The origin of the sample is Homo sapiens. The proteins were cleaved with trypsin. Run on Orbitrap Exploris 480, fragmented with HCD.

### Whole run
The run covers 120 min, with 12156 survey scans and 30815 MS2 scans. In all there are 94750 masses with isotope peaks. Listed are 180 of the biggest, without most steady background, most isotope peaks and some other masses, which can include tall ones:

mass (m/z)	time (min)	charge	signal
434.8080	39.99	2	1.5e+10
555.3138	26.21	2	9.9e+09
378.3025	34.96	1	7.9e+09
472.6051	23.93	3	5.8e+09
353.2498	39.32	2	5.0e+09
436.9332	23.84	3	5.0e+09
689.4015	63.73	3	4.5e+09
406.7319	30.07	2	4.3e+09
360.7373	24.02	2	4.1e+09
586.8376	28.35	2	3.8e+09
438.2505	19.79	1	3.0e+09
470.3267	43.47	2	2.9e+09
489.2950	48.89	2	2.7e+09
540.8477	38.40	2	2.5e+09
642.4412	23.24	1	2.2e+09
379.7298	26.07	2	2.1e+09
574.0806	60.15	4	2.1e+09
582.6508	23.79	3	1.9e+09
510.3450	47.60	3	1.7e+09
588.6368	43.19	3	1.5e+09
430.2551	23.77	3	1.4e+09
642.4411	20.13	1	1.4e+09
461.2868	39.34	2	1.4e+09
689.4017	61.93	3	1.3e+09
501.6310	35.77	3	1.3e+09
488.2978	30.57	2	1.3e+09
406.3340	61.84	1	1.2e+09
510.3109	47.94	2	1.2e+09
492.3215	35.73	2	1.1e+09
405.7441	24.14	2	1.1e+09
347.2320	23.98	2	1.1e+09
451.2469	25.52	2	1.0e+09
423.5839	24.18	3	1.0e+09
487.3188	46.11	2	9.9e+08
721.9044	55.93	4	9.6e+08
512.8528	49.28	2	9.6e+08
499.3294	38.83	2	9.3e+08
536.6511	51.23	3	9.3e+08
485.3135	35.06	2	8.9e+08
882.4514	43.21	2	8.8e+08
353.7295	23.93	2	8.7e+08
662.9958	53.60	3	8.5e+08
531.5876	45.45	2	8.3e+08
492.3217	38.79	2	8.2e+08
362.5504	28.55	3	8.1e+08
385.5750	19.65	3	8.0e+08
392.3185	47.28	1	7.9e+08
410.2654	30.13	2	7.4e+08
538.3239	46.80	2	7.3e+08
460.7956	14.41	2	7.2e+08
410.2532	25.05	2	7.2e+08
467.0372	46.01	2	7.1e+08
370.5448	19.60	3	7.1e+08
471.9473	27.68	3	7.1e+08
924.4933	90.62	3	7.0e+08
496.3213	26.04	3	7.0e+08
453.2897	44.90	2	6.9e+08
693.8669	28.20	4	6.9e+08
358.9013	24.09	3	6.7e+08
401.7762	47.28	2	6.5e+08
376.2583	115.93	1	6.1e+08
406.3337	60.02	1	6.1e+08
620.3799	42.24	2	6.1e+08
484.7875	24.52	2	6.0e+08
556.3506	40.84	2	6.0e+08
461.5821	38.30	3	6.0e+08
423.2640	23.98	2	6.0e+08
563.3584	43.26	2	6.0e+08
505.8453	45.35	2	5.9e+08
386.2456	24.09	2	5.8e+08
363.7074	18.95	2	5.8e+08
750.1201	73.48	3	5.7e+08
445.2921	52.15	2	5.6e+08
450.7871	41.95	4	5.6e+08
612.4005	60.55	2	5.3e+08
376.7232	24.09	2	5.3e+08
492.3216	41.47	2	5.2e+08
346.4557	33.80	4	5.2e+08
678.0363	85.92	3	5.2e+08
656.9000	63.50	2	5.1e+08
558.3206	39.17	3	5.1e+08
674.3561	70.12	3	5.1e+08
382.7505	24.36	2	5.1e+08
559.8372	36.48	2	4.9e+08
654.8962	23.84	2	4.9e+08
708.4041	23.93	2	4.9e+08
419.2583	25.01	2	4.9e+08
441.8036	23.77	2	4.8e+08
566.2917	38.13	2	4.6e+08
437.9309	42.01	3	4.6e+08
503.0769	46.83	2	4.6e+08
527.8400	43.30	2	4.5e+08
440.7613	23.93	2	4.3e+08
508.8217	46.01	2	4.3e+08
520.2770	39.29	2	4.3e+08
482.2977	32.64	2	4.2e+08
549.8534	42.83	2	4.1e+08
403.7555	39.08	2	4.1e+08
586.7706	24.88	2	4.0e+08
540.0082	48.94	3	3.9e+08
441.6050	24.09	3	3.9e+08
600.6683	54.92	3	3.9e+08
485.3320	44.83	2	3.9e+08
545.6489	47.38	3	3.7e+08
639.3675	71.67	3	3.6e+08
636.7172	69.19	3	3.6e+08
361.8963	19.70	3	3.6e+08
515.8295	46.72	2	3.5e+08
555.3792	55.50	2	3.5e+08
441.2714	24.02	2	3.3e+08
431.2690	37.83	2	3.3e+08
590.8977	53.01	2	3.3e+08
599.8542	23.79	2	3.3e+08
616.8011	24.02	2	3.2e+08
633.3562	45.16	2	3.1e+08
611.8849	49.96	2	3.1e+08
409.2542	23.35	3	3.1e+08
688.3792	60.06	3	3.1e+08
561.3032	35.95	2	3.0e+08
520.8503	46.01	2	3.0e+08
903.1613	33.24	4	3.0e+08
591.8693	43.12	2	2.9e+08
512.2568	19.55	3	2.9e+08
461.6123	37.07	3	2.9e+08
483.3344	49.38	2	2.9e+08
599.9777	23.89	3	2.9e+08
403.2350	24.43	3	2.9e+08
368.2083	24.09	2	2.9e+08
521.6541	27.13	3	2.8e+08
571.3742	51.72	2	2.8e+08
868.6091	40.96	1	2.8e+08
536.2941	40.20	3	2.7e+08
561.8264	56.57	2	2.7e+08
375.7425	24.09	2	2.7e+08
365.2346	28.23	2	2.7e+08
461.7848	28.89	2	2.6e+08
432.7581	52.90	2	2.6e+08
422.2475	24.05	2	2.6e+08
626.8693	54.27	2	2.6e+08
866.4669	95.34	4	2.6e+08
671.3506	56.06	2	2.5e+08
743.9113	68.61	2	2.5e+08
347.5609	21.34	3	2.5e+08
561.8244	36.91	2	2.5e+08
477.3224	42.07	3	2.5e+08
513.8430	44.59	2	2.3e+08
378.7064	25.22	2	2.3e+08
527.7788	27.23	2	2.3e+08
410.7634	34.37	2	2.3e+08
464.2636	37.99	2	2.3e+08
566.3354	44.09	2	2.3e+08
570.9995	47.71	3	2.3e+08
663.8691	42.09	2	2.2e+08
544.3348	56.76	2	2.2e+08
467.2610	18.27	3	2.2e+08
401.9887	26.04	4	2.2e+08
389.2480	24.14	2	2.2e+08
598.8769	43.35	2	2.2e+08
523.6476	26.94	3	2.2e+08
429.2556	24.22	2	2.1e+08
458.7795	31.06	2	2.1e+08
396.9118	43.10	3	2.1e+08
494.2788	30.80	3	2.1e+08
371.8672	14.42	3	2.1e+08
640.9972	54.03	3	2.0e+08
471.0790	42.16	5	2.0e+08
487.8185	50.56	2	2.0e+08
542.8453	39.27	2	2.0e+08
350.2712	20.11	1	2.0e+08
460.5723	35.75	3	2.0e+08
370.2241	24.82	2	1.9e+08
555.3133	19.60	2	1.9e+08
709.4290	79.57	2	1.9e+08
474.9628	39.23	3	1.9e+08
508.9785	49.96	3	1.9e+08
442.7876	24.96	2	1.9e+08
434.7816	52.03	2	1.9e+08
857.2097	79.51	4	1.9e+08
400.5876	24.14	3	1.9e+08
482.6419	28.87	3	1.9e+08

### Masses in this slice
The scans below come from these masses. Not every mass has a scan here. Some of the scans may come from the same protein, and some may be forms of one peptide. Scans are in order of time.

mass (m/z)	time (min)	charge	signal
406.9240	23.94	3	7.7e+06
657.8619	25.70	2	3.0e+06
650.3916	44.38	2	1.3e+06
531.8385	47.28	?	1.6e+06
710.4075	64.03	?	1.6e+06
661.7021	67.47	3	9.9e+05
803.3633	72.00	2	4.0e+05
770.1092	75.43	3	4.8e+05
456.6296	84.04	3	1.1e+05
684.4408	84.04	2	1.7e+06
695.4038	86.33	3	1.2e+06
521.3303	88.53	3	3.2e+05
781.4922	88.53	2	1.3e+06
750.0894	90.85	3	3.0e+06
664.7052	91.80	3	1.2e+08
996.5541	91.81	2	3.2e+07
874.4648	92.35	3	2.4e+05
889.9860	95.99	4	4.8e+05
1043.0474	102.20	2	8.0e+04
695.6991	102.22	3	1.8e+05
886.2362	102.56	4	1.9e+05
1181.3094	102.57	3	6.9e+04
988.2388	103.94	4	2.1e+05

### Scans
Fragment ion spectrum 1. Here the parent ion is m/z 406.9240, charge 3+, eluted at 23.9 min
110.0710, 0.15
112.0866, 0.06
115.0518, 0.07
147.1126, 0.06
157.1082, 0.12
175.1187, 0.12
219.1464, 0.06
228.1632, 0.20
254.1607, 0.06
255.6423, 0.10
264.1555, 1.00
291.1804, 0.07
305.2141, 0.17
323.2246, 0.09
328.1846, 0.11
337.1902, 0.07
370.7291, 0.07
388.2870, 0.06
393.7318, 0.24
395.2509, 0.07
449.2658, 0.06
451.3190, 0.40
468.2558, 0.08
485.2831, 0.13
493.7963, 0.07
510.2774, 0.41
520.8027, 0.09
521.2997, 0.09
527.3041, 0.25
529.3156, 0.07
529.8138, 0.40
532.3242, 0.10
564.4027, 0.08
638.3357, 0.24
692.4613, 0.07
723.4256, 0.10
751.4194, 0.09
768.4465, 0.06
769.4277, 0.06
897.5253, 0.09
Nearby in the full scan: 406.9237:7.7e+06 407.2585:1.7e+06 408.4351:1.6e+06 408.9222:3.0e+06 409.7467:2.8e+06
Sequences that fit: {"RRVDQLK[TMTpro]": 0.90}
Source protein: Keratin, type II cytoskeletal 1 (KRT1, P04264) (or a close relative), a common contaminant
Fragment matches: 451.32 = y1; 564.40 = y2; 692.46 = y3; 157.11 = b2(2+); 527.30 = b4; 264.16 = b4(2+); 328.18 = b5(2+); 768.45 = b6; 395.25 = b3-NH3; 510.28 = b4-NH3; 255.64 = b4-NH3(2+); 638.34 = b5-NH3; 751.42 = b6-NH3; 112.09 = immonium R-NH3; 305.21 = tag ion

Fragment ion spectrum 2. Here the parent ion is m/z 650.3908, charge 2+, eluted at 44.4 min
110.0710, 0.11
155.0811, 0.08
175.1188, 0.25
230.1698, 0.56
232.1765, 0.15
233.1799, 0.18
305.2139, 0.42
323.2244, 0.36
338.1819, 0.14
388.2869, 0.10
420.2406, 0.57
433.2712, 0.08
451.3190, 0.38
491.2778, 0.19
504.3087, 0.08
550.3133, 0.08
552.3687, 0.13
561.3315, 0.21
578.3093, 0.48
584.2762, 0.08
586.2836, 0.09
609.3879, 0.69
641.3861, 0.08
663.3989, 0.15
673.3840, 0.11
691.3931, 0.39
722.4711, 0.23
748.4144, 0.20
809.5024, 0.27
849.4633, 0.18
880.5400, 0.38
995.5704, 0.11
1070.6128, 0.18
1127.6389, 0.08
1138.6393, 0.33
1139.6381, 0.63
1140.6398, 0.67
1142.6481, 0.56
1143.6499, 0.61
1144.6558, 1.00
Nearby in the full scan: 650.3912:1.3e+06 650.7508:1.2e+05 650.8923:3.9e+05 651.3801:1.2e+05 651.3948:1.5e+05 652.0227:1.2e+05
Sequences that fit: {"[TMTpro]-DASIGTK[TMTpro]": 0.99}
Source protein: Inter-alpha-trypsin inhibitor heavy chain H3 (ITIH3, Q06033)
Fragment matches: 451.32 = y1; 552.37 = y2; 609.39 = y3; 722.47 = y4; 809.50 = y5; 880.54 = y6; 420.24 = b1; 491.28 = b2; 578.31 = b3; 691.39 = b4; 748.41 = b5; 849.46 = b6; 673.38 = b4-H2O; 550.31 = a3; 663.40 = a4; 641.39 = p-H2O(2+); 305.21 = tag ion

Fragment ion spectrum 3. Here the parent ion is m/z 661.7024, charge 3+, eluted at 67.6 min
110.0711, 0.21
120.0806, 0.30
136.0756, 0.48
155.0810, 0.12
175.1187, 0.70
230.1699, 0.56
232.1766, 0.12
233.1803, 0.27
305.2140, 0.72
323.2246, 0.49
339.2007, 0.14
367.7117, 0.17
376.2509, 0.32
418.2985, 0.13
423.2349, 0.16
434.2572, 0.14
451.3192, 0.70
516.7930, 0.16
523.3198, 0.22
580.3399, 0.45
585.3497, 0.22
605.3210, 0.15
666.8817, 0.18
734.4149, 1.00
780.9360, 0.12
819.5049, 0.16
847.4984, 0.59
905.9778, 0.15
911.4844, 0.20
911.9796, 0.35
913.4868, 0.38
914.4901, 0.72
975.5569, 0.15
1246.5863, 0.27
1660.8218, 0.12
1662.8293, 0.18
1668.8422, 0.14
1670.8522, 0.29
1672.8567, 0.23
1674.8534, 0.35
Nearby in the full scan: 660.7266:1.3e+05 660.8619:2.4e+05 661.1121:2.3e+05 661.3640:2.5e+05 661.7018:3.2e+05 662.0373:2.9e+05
Sequences that fit: {"[TMTpro]-K[TMTpro]GNFNYVEFTR": 0.99}
Source protein: Myosin regulatory light polypeptide 9 (MYL9, P24844)
Fragment matches: 175.12 = y1; 423.23 = y3; 1246.59 = y10; 585.35 = b5(2+); 666.88 = b6(2+); 780.94 = b8(2+); 120.08 = immonium F; 136.08 = immonium Y; 305.21 = tag ion

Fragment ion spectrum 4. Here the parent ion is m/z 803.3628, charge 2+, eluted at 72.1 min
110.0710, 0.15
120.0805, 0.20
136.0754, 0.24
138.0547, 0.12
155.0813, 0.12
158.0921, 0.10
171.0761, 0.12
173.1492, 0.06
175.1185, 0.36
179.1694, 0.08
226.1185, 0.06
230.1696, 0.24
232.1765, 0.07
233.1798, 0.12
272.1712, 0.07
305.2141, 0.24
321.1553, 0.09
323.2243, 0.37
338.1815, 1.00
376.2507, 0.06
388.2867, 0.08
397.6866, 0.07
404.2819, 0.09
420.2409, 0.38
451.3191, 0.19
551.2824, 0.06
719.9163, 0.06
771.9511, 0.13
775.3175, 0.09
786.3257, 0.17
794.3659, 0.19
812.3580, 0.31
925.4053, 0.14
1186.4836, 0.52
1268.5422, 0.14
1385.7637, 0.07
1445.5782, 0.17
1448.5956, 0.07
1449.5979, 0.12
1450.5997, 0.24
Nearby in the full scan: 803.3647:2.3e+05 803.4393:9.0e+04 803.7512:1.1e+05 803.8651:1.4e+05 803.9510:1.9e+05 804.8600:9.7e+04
Sequences that fit: {"[TMTpro]-N[Deamidated]MQDMVEDYR": 0.99}
Source protein: Keratin, type II cytoskeletal 1 (KRT1, P04264) (or a close relative), a common contaminant
Fragment matches: 175.12 = y1; 338.18 = y2; 812.36 = y6; 1186.48 = y9; 420.24 = b1; 551.28 = b2; 794.37 = b4; 925.41 = b5; 1268.54 = b8; 158.09 = y1-NH3; 321.16 = y2-NH3; 136.08 = immonium Y; 305.21 = tag ion

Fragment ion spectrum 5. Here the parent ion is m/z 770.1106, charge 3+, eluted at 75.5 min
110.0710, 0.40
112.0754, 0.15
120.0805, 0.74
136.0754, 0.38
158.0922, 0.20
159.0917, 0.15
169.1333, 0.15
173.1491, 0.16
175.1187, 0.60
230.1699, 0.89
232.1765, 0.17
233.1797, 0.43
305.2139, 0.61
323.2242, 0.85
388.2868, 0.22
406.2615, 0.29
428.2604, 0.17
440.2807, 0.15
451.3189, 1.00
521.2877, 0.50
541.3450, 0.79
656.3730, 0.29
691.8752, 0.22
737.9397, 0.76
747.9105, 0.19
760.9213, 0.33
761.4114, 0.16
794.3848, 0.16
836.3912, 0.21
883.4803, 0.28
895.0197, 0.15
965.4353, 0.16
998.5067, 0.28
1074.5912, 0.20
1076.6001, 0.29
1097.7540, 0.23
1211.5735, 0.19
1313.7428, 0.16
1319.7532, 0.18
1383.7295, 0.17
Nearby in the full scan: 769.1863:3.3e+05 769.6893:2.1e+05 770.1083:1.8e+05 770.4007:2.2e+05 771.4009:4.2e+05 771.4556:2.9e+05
Sequences that fit: {"[TMTpro]-TN[Deamidated]AEN[Deamidated]EFVTIK[TMTpro]K[TMTpro]": 0.99}
Source protein: Keratin, type II cytoskeletal 1 (KRT1, P04264) (or a close relative), a common contaminant
Fragment matches: 451.32 = y1; 1097.75 = y4; 406.26 = b1; 521.29 = b2; 836.39 = b5; 965.44 = b6; 1211.57 = b8; 120.08 = immonium F; 305.21 = tag ion

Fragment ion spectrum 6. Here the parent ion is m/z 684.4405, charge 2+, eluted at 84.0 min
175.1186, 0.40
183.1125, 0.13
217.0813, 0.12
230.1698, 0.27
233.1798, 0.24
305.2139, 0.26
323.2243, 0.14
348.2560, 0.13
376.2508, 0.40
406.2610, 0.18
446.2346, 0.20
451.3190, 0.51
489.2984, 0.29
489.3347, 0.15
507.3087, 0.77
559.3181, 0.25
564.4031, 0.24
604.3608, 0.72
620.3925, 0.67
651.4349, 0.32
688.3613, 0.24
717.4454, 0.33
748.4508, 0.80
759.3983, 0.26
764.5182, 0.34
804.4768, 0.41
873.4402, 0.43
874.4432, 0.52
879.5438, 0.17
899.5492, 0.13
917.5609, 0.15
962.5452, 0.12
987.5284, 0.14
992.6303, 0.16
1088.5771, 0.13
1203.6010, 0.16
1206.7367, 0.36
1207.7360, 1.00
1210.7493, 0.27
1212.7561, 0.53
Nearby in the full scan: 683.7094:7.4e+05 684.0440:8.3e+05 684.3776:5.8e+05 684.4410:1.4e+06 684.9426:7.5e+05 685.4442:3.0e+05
Sequences that fit: {"[TMTpro]-ALDLSLK[TMTpro]": 0.95}
Source protein: Inter-alpha-trypsin inhibitor heavy chain H3 (ITIH3, Q06033) (or a close relative)
Fragment matches: 451.32 = y1; 564.40 = y2; 651.43 = y3; 764.52 = y4; 879.54 = y5; 992.63 = y6; 376.25 = b1; 489.33 = b2; 604.36 = b3; 717.45 = b4; 804.48 = b5; 917.56 = b6; 899.55 = b6-H2O; 348.26 = a1; 305.21 = tag ion

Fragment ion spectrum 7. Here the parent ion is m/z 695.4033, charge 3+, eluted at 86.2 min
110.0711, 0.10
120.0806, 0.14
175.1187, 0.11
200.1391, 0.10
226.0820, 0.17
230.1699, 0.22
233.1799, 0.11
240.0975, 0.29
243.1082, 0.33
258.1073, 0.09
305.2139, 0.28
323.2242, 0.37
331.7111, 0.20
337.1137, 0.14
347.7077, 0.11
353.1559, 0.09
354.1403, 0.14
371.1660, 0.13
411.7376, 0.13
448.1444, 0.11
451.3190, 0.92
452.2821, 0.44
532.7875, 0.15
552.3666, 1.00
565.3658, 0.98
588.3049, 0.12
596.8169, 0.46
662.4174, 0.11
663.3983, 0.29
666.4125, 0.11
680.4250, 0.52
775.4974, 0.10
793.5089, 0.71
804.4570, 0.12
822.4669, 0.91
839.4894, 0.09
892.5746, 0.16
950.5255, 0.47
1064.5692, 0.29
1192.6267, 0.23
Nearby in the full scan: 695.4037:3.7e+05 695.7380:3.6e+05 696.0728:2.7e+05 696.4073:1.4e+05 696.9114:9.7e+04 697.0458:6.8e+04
Sequences that fit: {"[TMTpro]-FLEQQNQVLQTK[TMTpro]": 0.99}
Source protein: Keratin, type II cytoskeletal 1 (KRT1, P04264) (or a close relative), a common contaminant
Fragment matches: 451.32 = y1; 552.37 = y2; 680.43 = y3; 793.51 = y4; 892.57 = y5; 452.28 = b1; 565.37 = b2; 822.47 = b4; 950.53 = b5; 1064.57 = b6; 1192.63 = b7; 662.42 = y3-H2O; 663.40 = y3-NH3; 331.71 = y3-H2O(2+); 775.50 = y4-H2O; 804.46 = b4-H2O; 666.41 = a3; 240.10 = int. EQ-H2O; 243.11 = int. QN; 258.11 = int. EQ; 371.17 = int. QQN; 120.08 = immonium F; 305.21 = tag ion

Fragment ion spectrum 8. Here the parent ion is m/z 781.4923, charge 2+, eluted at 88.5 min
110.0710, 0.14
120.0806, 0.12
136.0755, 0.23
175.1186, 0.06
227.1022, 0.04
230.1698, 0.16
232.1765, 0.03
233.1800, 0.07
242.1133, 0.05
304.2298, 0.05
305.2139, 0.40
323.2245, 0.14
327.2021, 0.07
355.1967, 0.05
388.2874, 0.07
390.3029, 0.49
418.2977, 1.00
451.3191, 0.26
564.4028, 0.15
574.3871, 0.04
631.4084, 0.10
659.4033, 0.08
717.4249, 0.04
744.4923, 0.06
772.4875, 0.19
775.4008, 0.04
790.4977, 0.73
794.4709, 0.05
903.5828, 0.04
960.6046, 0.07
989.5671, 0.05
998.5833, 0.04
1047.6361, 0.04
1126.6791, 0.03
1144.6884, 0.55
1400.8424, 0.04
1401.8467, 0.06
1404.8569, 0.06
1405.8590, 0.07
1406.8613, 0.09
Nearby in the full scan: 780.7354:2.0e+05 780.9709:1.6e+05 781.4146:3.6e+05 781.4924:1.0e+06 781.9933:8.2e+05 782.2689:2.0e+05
Sequences that fit: {"[TMTpro]-IPSGLPELK[TMTpro]": 0.99}
Source protein: Asporin (ASPN, Q9BXN1)
Fragment matches: 451.32 = y1; 564.40 = y2; 790.50 = y4; 903.58 = y5; 960.60 = y6; 1047.64 = y7; 1144.69 = y8; 418.30 = b1; 659.40 = b4; 772.49 = b5; 998.58 = b7; 1126.68 = y8-H2O; 390.30 = a1; 574.39 = a3; 631.41 = a4; 744.49 = a5; 227.10 = int. PE; 242.11 = int. PSG; 355.20 = int. PSGL; 305.21 = tag ion

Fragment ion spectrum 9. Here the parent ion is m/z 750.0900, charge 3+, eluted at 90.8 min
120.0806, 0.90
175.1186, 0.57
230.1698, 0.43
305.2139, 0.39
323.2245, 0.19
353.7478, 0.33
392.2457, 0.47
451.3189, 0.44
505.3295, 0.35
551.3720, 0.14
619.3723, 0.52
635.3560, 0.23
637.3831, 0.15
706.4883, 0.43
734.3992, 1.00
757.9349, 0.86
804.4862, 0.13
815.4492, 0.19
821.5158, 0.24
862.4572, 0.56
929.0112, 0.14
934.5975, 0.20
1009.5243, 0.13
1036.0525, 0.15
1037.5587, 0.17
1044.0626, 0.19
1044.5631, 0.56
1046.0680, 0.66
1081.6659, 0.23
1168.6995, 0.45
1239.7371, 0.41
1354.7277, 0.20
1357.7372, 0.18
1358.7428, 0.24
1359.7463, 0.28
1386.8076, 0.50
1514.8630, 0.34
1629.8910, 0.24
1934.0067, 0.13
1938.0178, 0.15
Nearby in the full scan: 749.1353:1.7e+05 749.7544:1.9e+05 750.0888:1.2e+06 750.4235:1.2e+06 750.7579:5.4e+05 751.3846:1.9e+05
Sequences that fit: {"[TMTpro]-SLNN[Deamidated]QFASFIDK[TMTpro]VR": 0.99}
Source protein: Keratin, type II cytoskeletal 1 (KRT1, P04264) (or a close relative), a common contaminant
Fragment matches: 175.12 = y1; 706.49 = y3; 353.75 = y3(2+); 821.52 = y4; 934.60 = y5; 1081.67 = y6; 1168.70 = y7; 1239.74 = y8; 1386.81 = y9; 1514.86 = y10; 757.93 = y10(2+); 1629.89 = y11; 815.45 = y11(2+); 929.01 = y13(2+); 392.25 = b1; 505.33 = b2; 619.37 = b3; 734.40 = b4; 862.46 = b5; 1009.52 = b6; 804.49 = y4-NH3; 120.08 = immonium F; 305.21 = tag ion

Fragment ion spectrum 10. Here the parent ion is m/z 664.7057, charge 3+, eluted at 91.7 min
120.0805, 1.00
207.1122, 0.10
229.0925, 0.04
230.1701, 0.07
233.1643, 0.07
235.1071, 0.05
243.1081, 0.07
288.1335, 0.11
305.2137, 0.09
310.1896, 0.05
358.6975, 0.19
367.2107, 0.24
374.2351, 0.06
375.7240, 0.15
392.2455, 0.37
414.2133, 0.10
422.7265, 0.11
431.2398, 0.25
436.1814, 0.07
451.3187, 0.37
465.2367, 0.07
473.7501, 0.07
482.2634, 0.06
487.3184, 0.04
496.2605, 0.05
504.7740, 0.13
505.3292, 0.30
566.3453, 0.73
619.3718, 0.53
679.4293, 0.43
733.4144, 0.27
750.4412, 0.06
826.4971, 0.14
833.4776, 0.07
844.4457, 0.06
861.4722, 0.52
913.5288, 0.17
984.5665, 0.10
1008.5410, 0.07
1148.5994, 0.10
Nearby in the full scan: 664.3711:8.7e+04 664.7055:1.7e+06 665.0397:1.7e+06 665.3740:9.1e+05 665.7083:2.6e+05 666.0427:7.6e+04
Against scan 9, this peptide measures about 256.15 Da lighter. Recurring here: scan 9's b1, b2 and b3.
Sequences that fit: {"[TMTpro]-SLNNQFASFIDK[TMTpro]": 0.99}
Source protein: Keratin, type II cytoskeletal 1 (KRT1, P04264) (or a close relative), a common contaminant
Fragment matches: 451.32 = y1; 566.35 = y2; 679.43 = y3; 826.50 = y4; 913.53 = y5; 984.57 = y6; 392.25 = b1; 505.33 = b2; 619.37 = b3; 733.41 = b4; 861.47 = b5; 1008.54 = b6; 487.32 = b2-H2O; 844.45 = b5-NH3; 1148.60 = b8-H2O; 833.48 = a5; 207.11 = int. SF-CO; 229.09 = int. NN; 235.11 = int. SF; 243.11 = int. NQ; 120.08 = immonium F; 305.21 = tag ion

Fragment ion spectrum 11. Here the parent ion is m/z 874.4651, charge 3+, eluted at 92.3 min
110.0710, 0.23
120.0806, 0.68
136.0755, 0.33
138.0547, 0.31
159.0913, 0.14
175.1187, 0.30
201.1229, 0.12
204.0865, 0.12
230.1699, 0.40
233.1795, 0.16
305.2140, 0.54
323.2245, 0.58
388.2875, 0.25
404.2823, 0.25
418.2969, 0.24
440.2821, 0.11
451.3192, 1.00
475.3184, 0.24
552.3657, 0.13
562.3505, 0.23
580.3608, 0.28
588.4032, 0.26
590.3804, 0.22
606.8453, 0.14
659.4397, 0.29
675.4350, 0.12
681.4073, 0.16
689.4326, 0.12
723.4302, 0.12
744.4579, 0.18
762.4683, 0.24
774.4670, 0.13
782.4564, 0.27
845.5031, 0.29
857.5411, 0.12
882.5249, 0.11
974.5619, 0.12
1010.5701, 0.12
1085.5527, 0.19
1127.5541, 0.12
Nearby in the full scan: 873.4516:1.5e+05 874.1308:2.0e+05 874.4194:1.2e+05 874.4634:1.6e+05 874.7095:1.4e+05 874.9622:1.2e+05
Sequences that fit: {"[TMTpro]-LGIAN[Deamidated]AQM[Oxidation]DFQVEVTTEK[TMTpro] via the M+2 peak": 0.90}
Source protein: Inter-alpha-trypsin inhibitor heavy chain H3 (ITIH3, Q06033)
Fragment matches: 451.32 = y1; 580.36 = y2; 681.41 = y3; 782.46 = y4; 1010.57 = y6; 418.30 = b1; 475.32 = b2; 588.40 = b3; 659.44 = b4; 774.47 = b5; 845.50 = b6; 562.35 = y2-H2O; 201.12 = int. VT; 120.08 = immonium F; 305.21 = tag ion

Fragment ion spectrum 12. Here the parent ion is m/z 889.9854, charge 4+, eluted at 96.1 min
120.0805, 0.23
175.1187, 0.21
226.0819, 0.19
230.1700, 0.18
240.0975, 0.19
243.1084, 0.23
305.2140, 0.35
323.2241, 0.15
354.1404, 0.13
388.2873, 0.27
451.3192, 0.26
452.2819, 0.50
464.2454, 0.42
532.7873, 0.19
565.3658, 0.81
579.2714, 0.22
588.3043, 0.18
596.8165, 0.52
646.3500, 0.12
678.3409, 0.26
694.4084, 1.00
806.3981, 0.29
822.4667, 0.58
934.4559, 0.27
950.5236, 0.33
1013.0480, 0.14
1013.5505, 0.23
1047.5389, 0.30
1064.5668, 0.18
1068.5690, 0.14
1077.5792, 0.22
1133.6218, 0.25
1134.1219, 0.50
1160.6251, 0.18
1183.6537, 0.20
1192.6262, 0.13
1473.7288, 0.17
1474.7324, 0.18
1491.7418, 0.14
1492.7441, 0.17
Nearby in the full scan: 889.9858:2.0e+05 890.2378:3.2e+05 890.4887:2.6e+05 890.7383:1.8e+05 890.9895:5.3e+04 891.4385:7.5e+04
Against scan 7, this peptide measures about 1472.72 Da heavier. Shared peaks include scan 7's b1, b2, b4, b5, b6 and b7.
Sequences that fit: {"[TMTpro]-FLEQQNQVLQTK[TMTpro]W[Oxidation]ELLQQVDTSTR": 0.75}
Source protein: Keratin, type II cytoskeletal 1 (KRT1, P04264) (or a close relative), a common contaminant, if the peptide is right
Fragment matches: 175.12 = y1; 464.25 = y4; 579.27 = y5; 678.34 = y6; 806.40 = y7; 934.46 = y8; 1047.54 = y9; 1160.63 = y10; 1491.74 = y12; 1013.05 = y14(2+); 1133.62 = y16(2+); 452.28 = b1; 565.37 = b2; 694.41 = b3; 822.47 = b4; 950.52 = b5; 1064.57 = b6; 1192.63 = b7; 1473.73 = y12-H2O; 1068.57 = y15-NH3(2+); 243.11 = int. QN; 120.08 = immonium F; 305.21 = tag ion; 1013.55 = y14(2+) iso1; 1134.12 = y16(2+) iso1; 1474.73 = y12-H2O iso1; 1492.74 = y12 iso1

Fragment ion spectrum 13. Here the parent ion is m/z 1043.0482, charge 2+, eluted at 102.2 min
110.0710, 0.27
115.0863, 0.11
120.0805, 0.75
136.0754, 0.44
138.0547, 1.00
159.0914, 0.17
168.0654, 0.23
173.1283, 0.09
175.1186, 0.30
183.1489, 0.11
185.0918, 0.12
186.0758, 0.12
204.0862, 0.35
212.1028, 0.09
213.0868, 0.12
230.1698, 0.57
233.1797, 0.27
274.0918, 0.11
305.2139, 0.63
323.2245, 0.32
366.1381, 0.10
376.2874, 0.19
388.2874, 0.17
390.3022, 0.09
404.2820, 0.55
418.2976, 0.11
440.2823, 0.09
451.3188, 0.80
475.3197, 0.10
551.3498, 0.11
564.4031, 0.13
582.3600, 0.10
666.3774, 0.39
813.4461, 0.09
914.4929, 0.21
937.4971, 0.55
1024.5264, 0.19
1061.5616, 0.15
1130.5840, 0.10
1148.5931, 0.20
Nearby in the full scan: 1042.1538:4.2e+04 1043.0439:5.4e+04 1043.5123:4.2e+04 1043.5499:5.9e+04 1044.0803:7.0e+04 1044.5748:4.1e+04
Sequences that fit: {"[TMTpro]-VFDFTFSPEEMK[TMTpro]": 0.99}
Source protein: Aldo-keto reductase family 1 member A1 (AKR1A1, P14550)
Fragment matches: 451.32 = y1; 582.36 = y2; 937.50 = y5; 1024.53 = y6; 404.28 = b1; 551.35 = b2; 666.38 = b3; 813.45 = b4; 914.49 = b5; 1061.56 = b6; 1148.59 = b7; 1130.58 = b7-H2O; 376.29 = a1; 185.09 = int. SP; 120.08 = immonium F; 305.21 = tag ion

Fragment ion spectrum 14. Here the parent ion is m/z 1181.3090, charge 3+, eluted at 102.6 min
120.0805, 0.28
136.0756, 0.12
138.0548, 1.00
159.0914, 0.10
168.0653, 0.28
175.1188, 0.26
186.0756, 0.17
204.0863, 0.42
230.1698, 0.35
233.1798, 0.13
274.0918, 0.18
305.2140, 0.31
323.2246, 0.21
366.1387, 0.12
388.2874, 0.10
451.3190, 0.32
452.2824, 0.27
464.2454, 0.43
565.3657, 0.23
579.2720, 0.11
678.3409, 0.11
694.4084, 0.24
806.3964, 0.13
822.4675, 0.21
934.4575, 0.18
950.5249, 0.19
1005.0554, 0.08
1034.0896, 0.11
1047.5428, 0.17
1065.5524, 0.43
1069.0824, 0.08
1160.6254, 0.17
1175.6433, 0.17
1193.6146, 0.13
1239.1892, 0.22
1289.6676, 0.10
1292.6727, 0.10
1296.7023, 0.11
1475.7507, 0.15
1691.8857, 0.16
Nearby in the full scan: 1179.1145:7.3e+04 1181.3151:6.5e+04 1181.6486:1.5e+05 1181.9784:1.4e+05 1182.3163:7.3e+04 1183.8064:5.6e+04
Relative to scan 7, this peptide measures about 1457.72 Da heavier. Shared peaks include scan 7's b1, b2, b4 and b5.
Sequences that fit: {"[TMTpro]-FLEQQN[Deamidated]QVLQTK[TMTpro]WELLQQVDTSTR": 0.99}
Source protein: Keratin, type II cytoskeletal 1 (KRT1, P04264) (or a close relative), a common contaminant
Fragment matches: 175.12 = y1; 464.25 = y4; 579.27 = y5; 678.34 = y6; 806.40 = y7; 934.46 = y8; 1047.54 = y9; 1160.63 = y10; 1289.67 = y11; 1475.75 = y12; 1005.06 = y14(2+); 1069.08 = y15(2+); 1239.19 = y18(2+); 1296.70 = y19(2+); 452.28 = b1; 565.37 = b2; 694.41 = b3; 822.47 = b4; 950.52 = b5; 1065.55 = b6; 1193.61 = b7; 1292.67 = b8; 1034.09 = b12(2+); 1175.64 = p-NH3(3+); 120.08 = immonium F; 159.09 = immonium W; 305.21 = tag ion

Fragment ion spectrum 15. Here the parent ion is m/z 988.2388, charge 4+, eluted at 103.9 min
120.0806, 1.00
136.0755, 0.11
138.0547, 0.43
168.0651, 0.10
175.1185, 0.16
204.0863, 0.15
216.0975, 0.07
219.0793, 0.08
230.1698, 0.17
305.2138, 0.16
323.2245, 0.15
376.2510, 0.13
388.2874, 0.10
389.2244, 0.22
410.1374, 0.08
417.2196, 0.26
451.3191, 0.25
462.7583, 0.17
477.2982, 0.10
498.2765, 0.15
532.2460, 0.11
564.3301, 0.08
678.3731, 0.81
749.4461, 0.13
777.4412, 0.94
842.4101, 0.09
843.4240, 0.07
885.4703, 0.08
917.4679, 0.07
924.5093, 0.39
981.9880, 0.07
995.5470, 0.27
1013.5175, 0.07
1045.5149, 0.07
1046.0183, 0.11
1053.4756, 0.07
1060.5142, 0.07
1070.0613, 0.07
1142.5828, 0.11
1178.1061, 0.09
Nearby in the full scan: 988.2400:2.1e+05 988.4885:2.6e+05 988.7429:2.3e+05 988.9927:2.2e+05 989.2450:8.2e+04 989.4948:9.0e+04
Sequences that fit: {"[TMTpro]-ATSNVFAM[Oxidation]FDQSQIQEFK[TMTpro]EAFNM[Oxidation]IDQNR": 0.99}
Source protein: Myosin regulatory light polypeptide 9 (MYL9, P24844) (or a close relative)
Fragment matches: 175.12 = y1; 417.22 = y3; 532.25 = y4; 1053.48 = y8; 843.42 = y11(2+); 1045.51 = y14(2+); 376.25 = b1; 477.30 = b2; 564.33 = b3; 678.37 = b4; 777.44 = b5; 924.51 = b6; 995.55 = b7; 1142.58 = b8; 842.41 = y7-CH4SO; 1060.51 = y9-CH4SO; 1013.52 = y14-CH4SO(2+); 749.45 = a5; 216.10 = int. QS; 219.08 = int. AM[Oxidation]; 410.14 = int. M[Oxidation]FD; 120.08 = immonium F; 305.21 = tag ion; 1046.02 = y14(2+) iso1

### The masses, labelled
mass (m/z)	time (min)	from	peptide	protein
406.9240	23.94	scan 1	RRVDQLK[TMTpro]	KRT1 (or a close relative), a contaminant
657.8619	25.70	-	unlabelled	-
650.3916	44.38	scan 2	[TMTpro]-DASIGTK[TMTpro]	ITIH3
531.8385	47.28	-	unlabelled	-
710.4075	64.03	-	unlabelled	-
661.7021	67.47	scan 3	[TMTpro]-K[TMTpro]GNFNYVEFTR	MYL9
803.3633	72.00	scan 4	[TMTpro]-N[Deamidated]MQDMVEDYR	KRT1 (or a close relative), a contaminant
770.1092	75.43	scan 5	[TMTpro]-TN[Deamidated]AEN[Deamidated]EFVTIK[TMTpro]K[TMTpro]	KRT1 (or a close relative), a contaminant
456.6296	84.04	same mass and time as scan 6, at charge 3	[TMTpro]-ALDLSLK[TMTpro]	ITIH3 (or a close relative)
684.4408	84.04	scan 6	[TMTpro]-ALDLSLK[TMTpro]	ITIH3 (or a close relative)
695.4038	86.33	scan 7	[TMTpro]-FLEQQNQVLQTK[TMTpro]	KRT1 (or a close relative), a contaminant
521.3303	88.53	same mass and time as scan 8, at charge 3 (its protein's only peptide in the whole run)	[TMTpro]-IPSGLPELK[TMTpro]	ASPN (rests on one peptide)
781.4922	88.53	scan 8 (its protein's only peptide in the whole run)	[TMTpro]-IPSGLPELK[TMTpro]	ASPN (rests on one peptide)
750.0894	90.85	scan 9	[TMTpro]-SLNN[Deamidated]QFASFIDK[TMTpro]VR	KRT1 (or a close relative), a contaminant
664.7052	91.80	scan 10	[TMTpro]-SLNNQFASFIDK[TMTpro]	KRT1 (or a close relative), a contaminant
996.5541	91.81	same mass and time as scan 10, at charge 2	[TMTpro]-SLNNQFASFIDK[TMTpro]	KRT1 (or a close relative), a contaminant
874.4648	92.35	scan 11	[TMTpro]-LGIAN[Deamidated]AQM[Oxidation]DFQVEVTTEK[TMTpro] via the M+2 peak	ITIH3
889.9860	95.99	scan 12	[TMTpro]-FLEQQNQVLQTK[TMTpro]W[Oxidation]ELLQQVDTSTR (uncertain)	KRT1 (or a close relative), a contaminant, if the peptide is right
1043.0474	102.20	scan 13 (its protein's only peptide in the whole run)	[TMTpro]-VFDFTFSPEEMK[TMTpro]	AKR1A1 (rests on one peptide)
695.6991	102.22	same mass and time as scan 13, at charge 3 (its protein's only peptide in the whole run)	[TMTpro]-VFDFTFSPEEMK[TMTpro]	AKR1A1 (rests on one peptide)
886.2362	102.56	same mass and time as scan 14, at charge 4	[TMTpro]-FLEQQN[Deamidated]QVLQTK[TMTpro]WELLQQVDTSTR	KRT1 (or a close relative), a contaminant
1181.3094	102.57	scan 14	[TMTpro]-FLEQQN[Deamidated]QVLQTK[TMTpro]WELLQQVDTSTR	KRT1 (or a close relative), a contaminant
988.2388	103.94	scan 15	[TMTpro]-ATSNVFAM[Oxidation]FDQSQIQEFK[TMTpro]EAFNM[Oxidation]IDQNR	MYL9 (or a close relative)

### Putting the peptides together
- Scans 1, 4, 5, 7, 9, 10 and 14: 7 peptides of Keratin, type II cytoskeletal 1 (KRT1, P04264), a common contaminant. These scans cover residues 186-223, 240-246, 258-267 and 278-289 of its 644 residues. 1 of the peptides could also come from a close relative. Scan 12 may belong here too.
- Scans 2, 6 and 11: 3 peptides of Inter-alpha-trypsin inhibitor heavy chain H3 (ITIH3, Q06033). These scans cover residues 585-591, 713-730 and 857-863 of its 890 residues. 1 of the peptides could also come from a close relative.
- Scans 3 and 15: 2 peptides of Myosin regulatory light polypeptide 9 (MYL9, P24844). These scans cover residues 18-45 and 151-161 of its 172 residues. 1 of the peptides could also come from a close relative.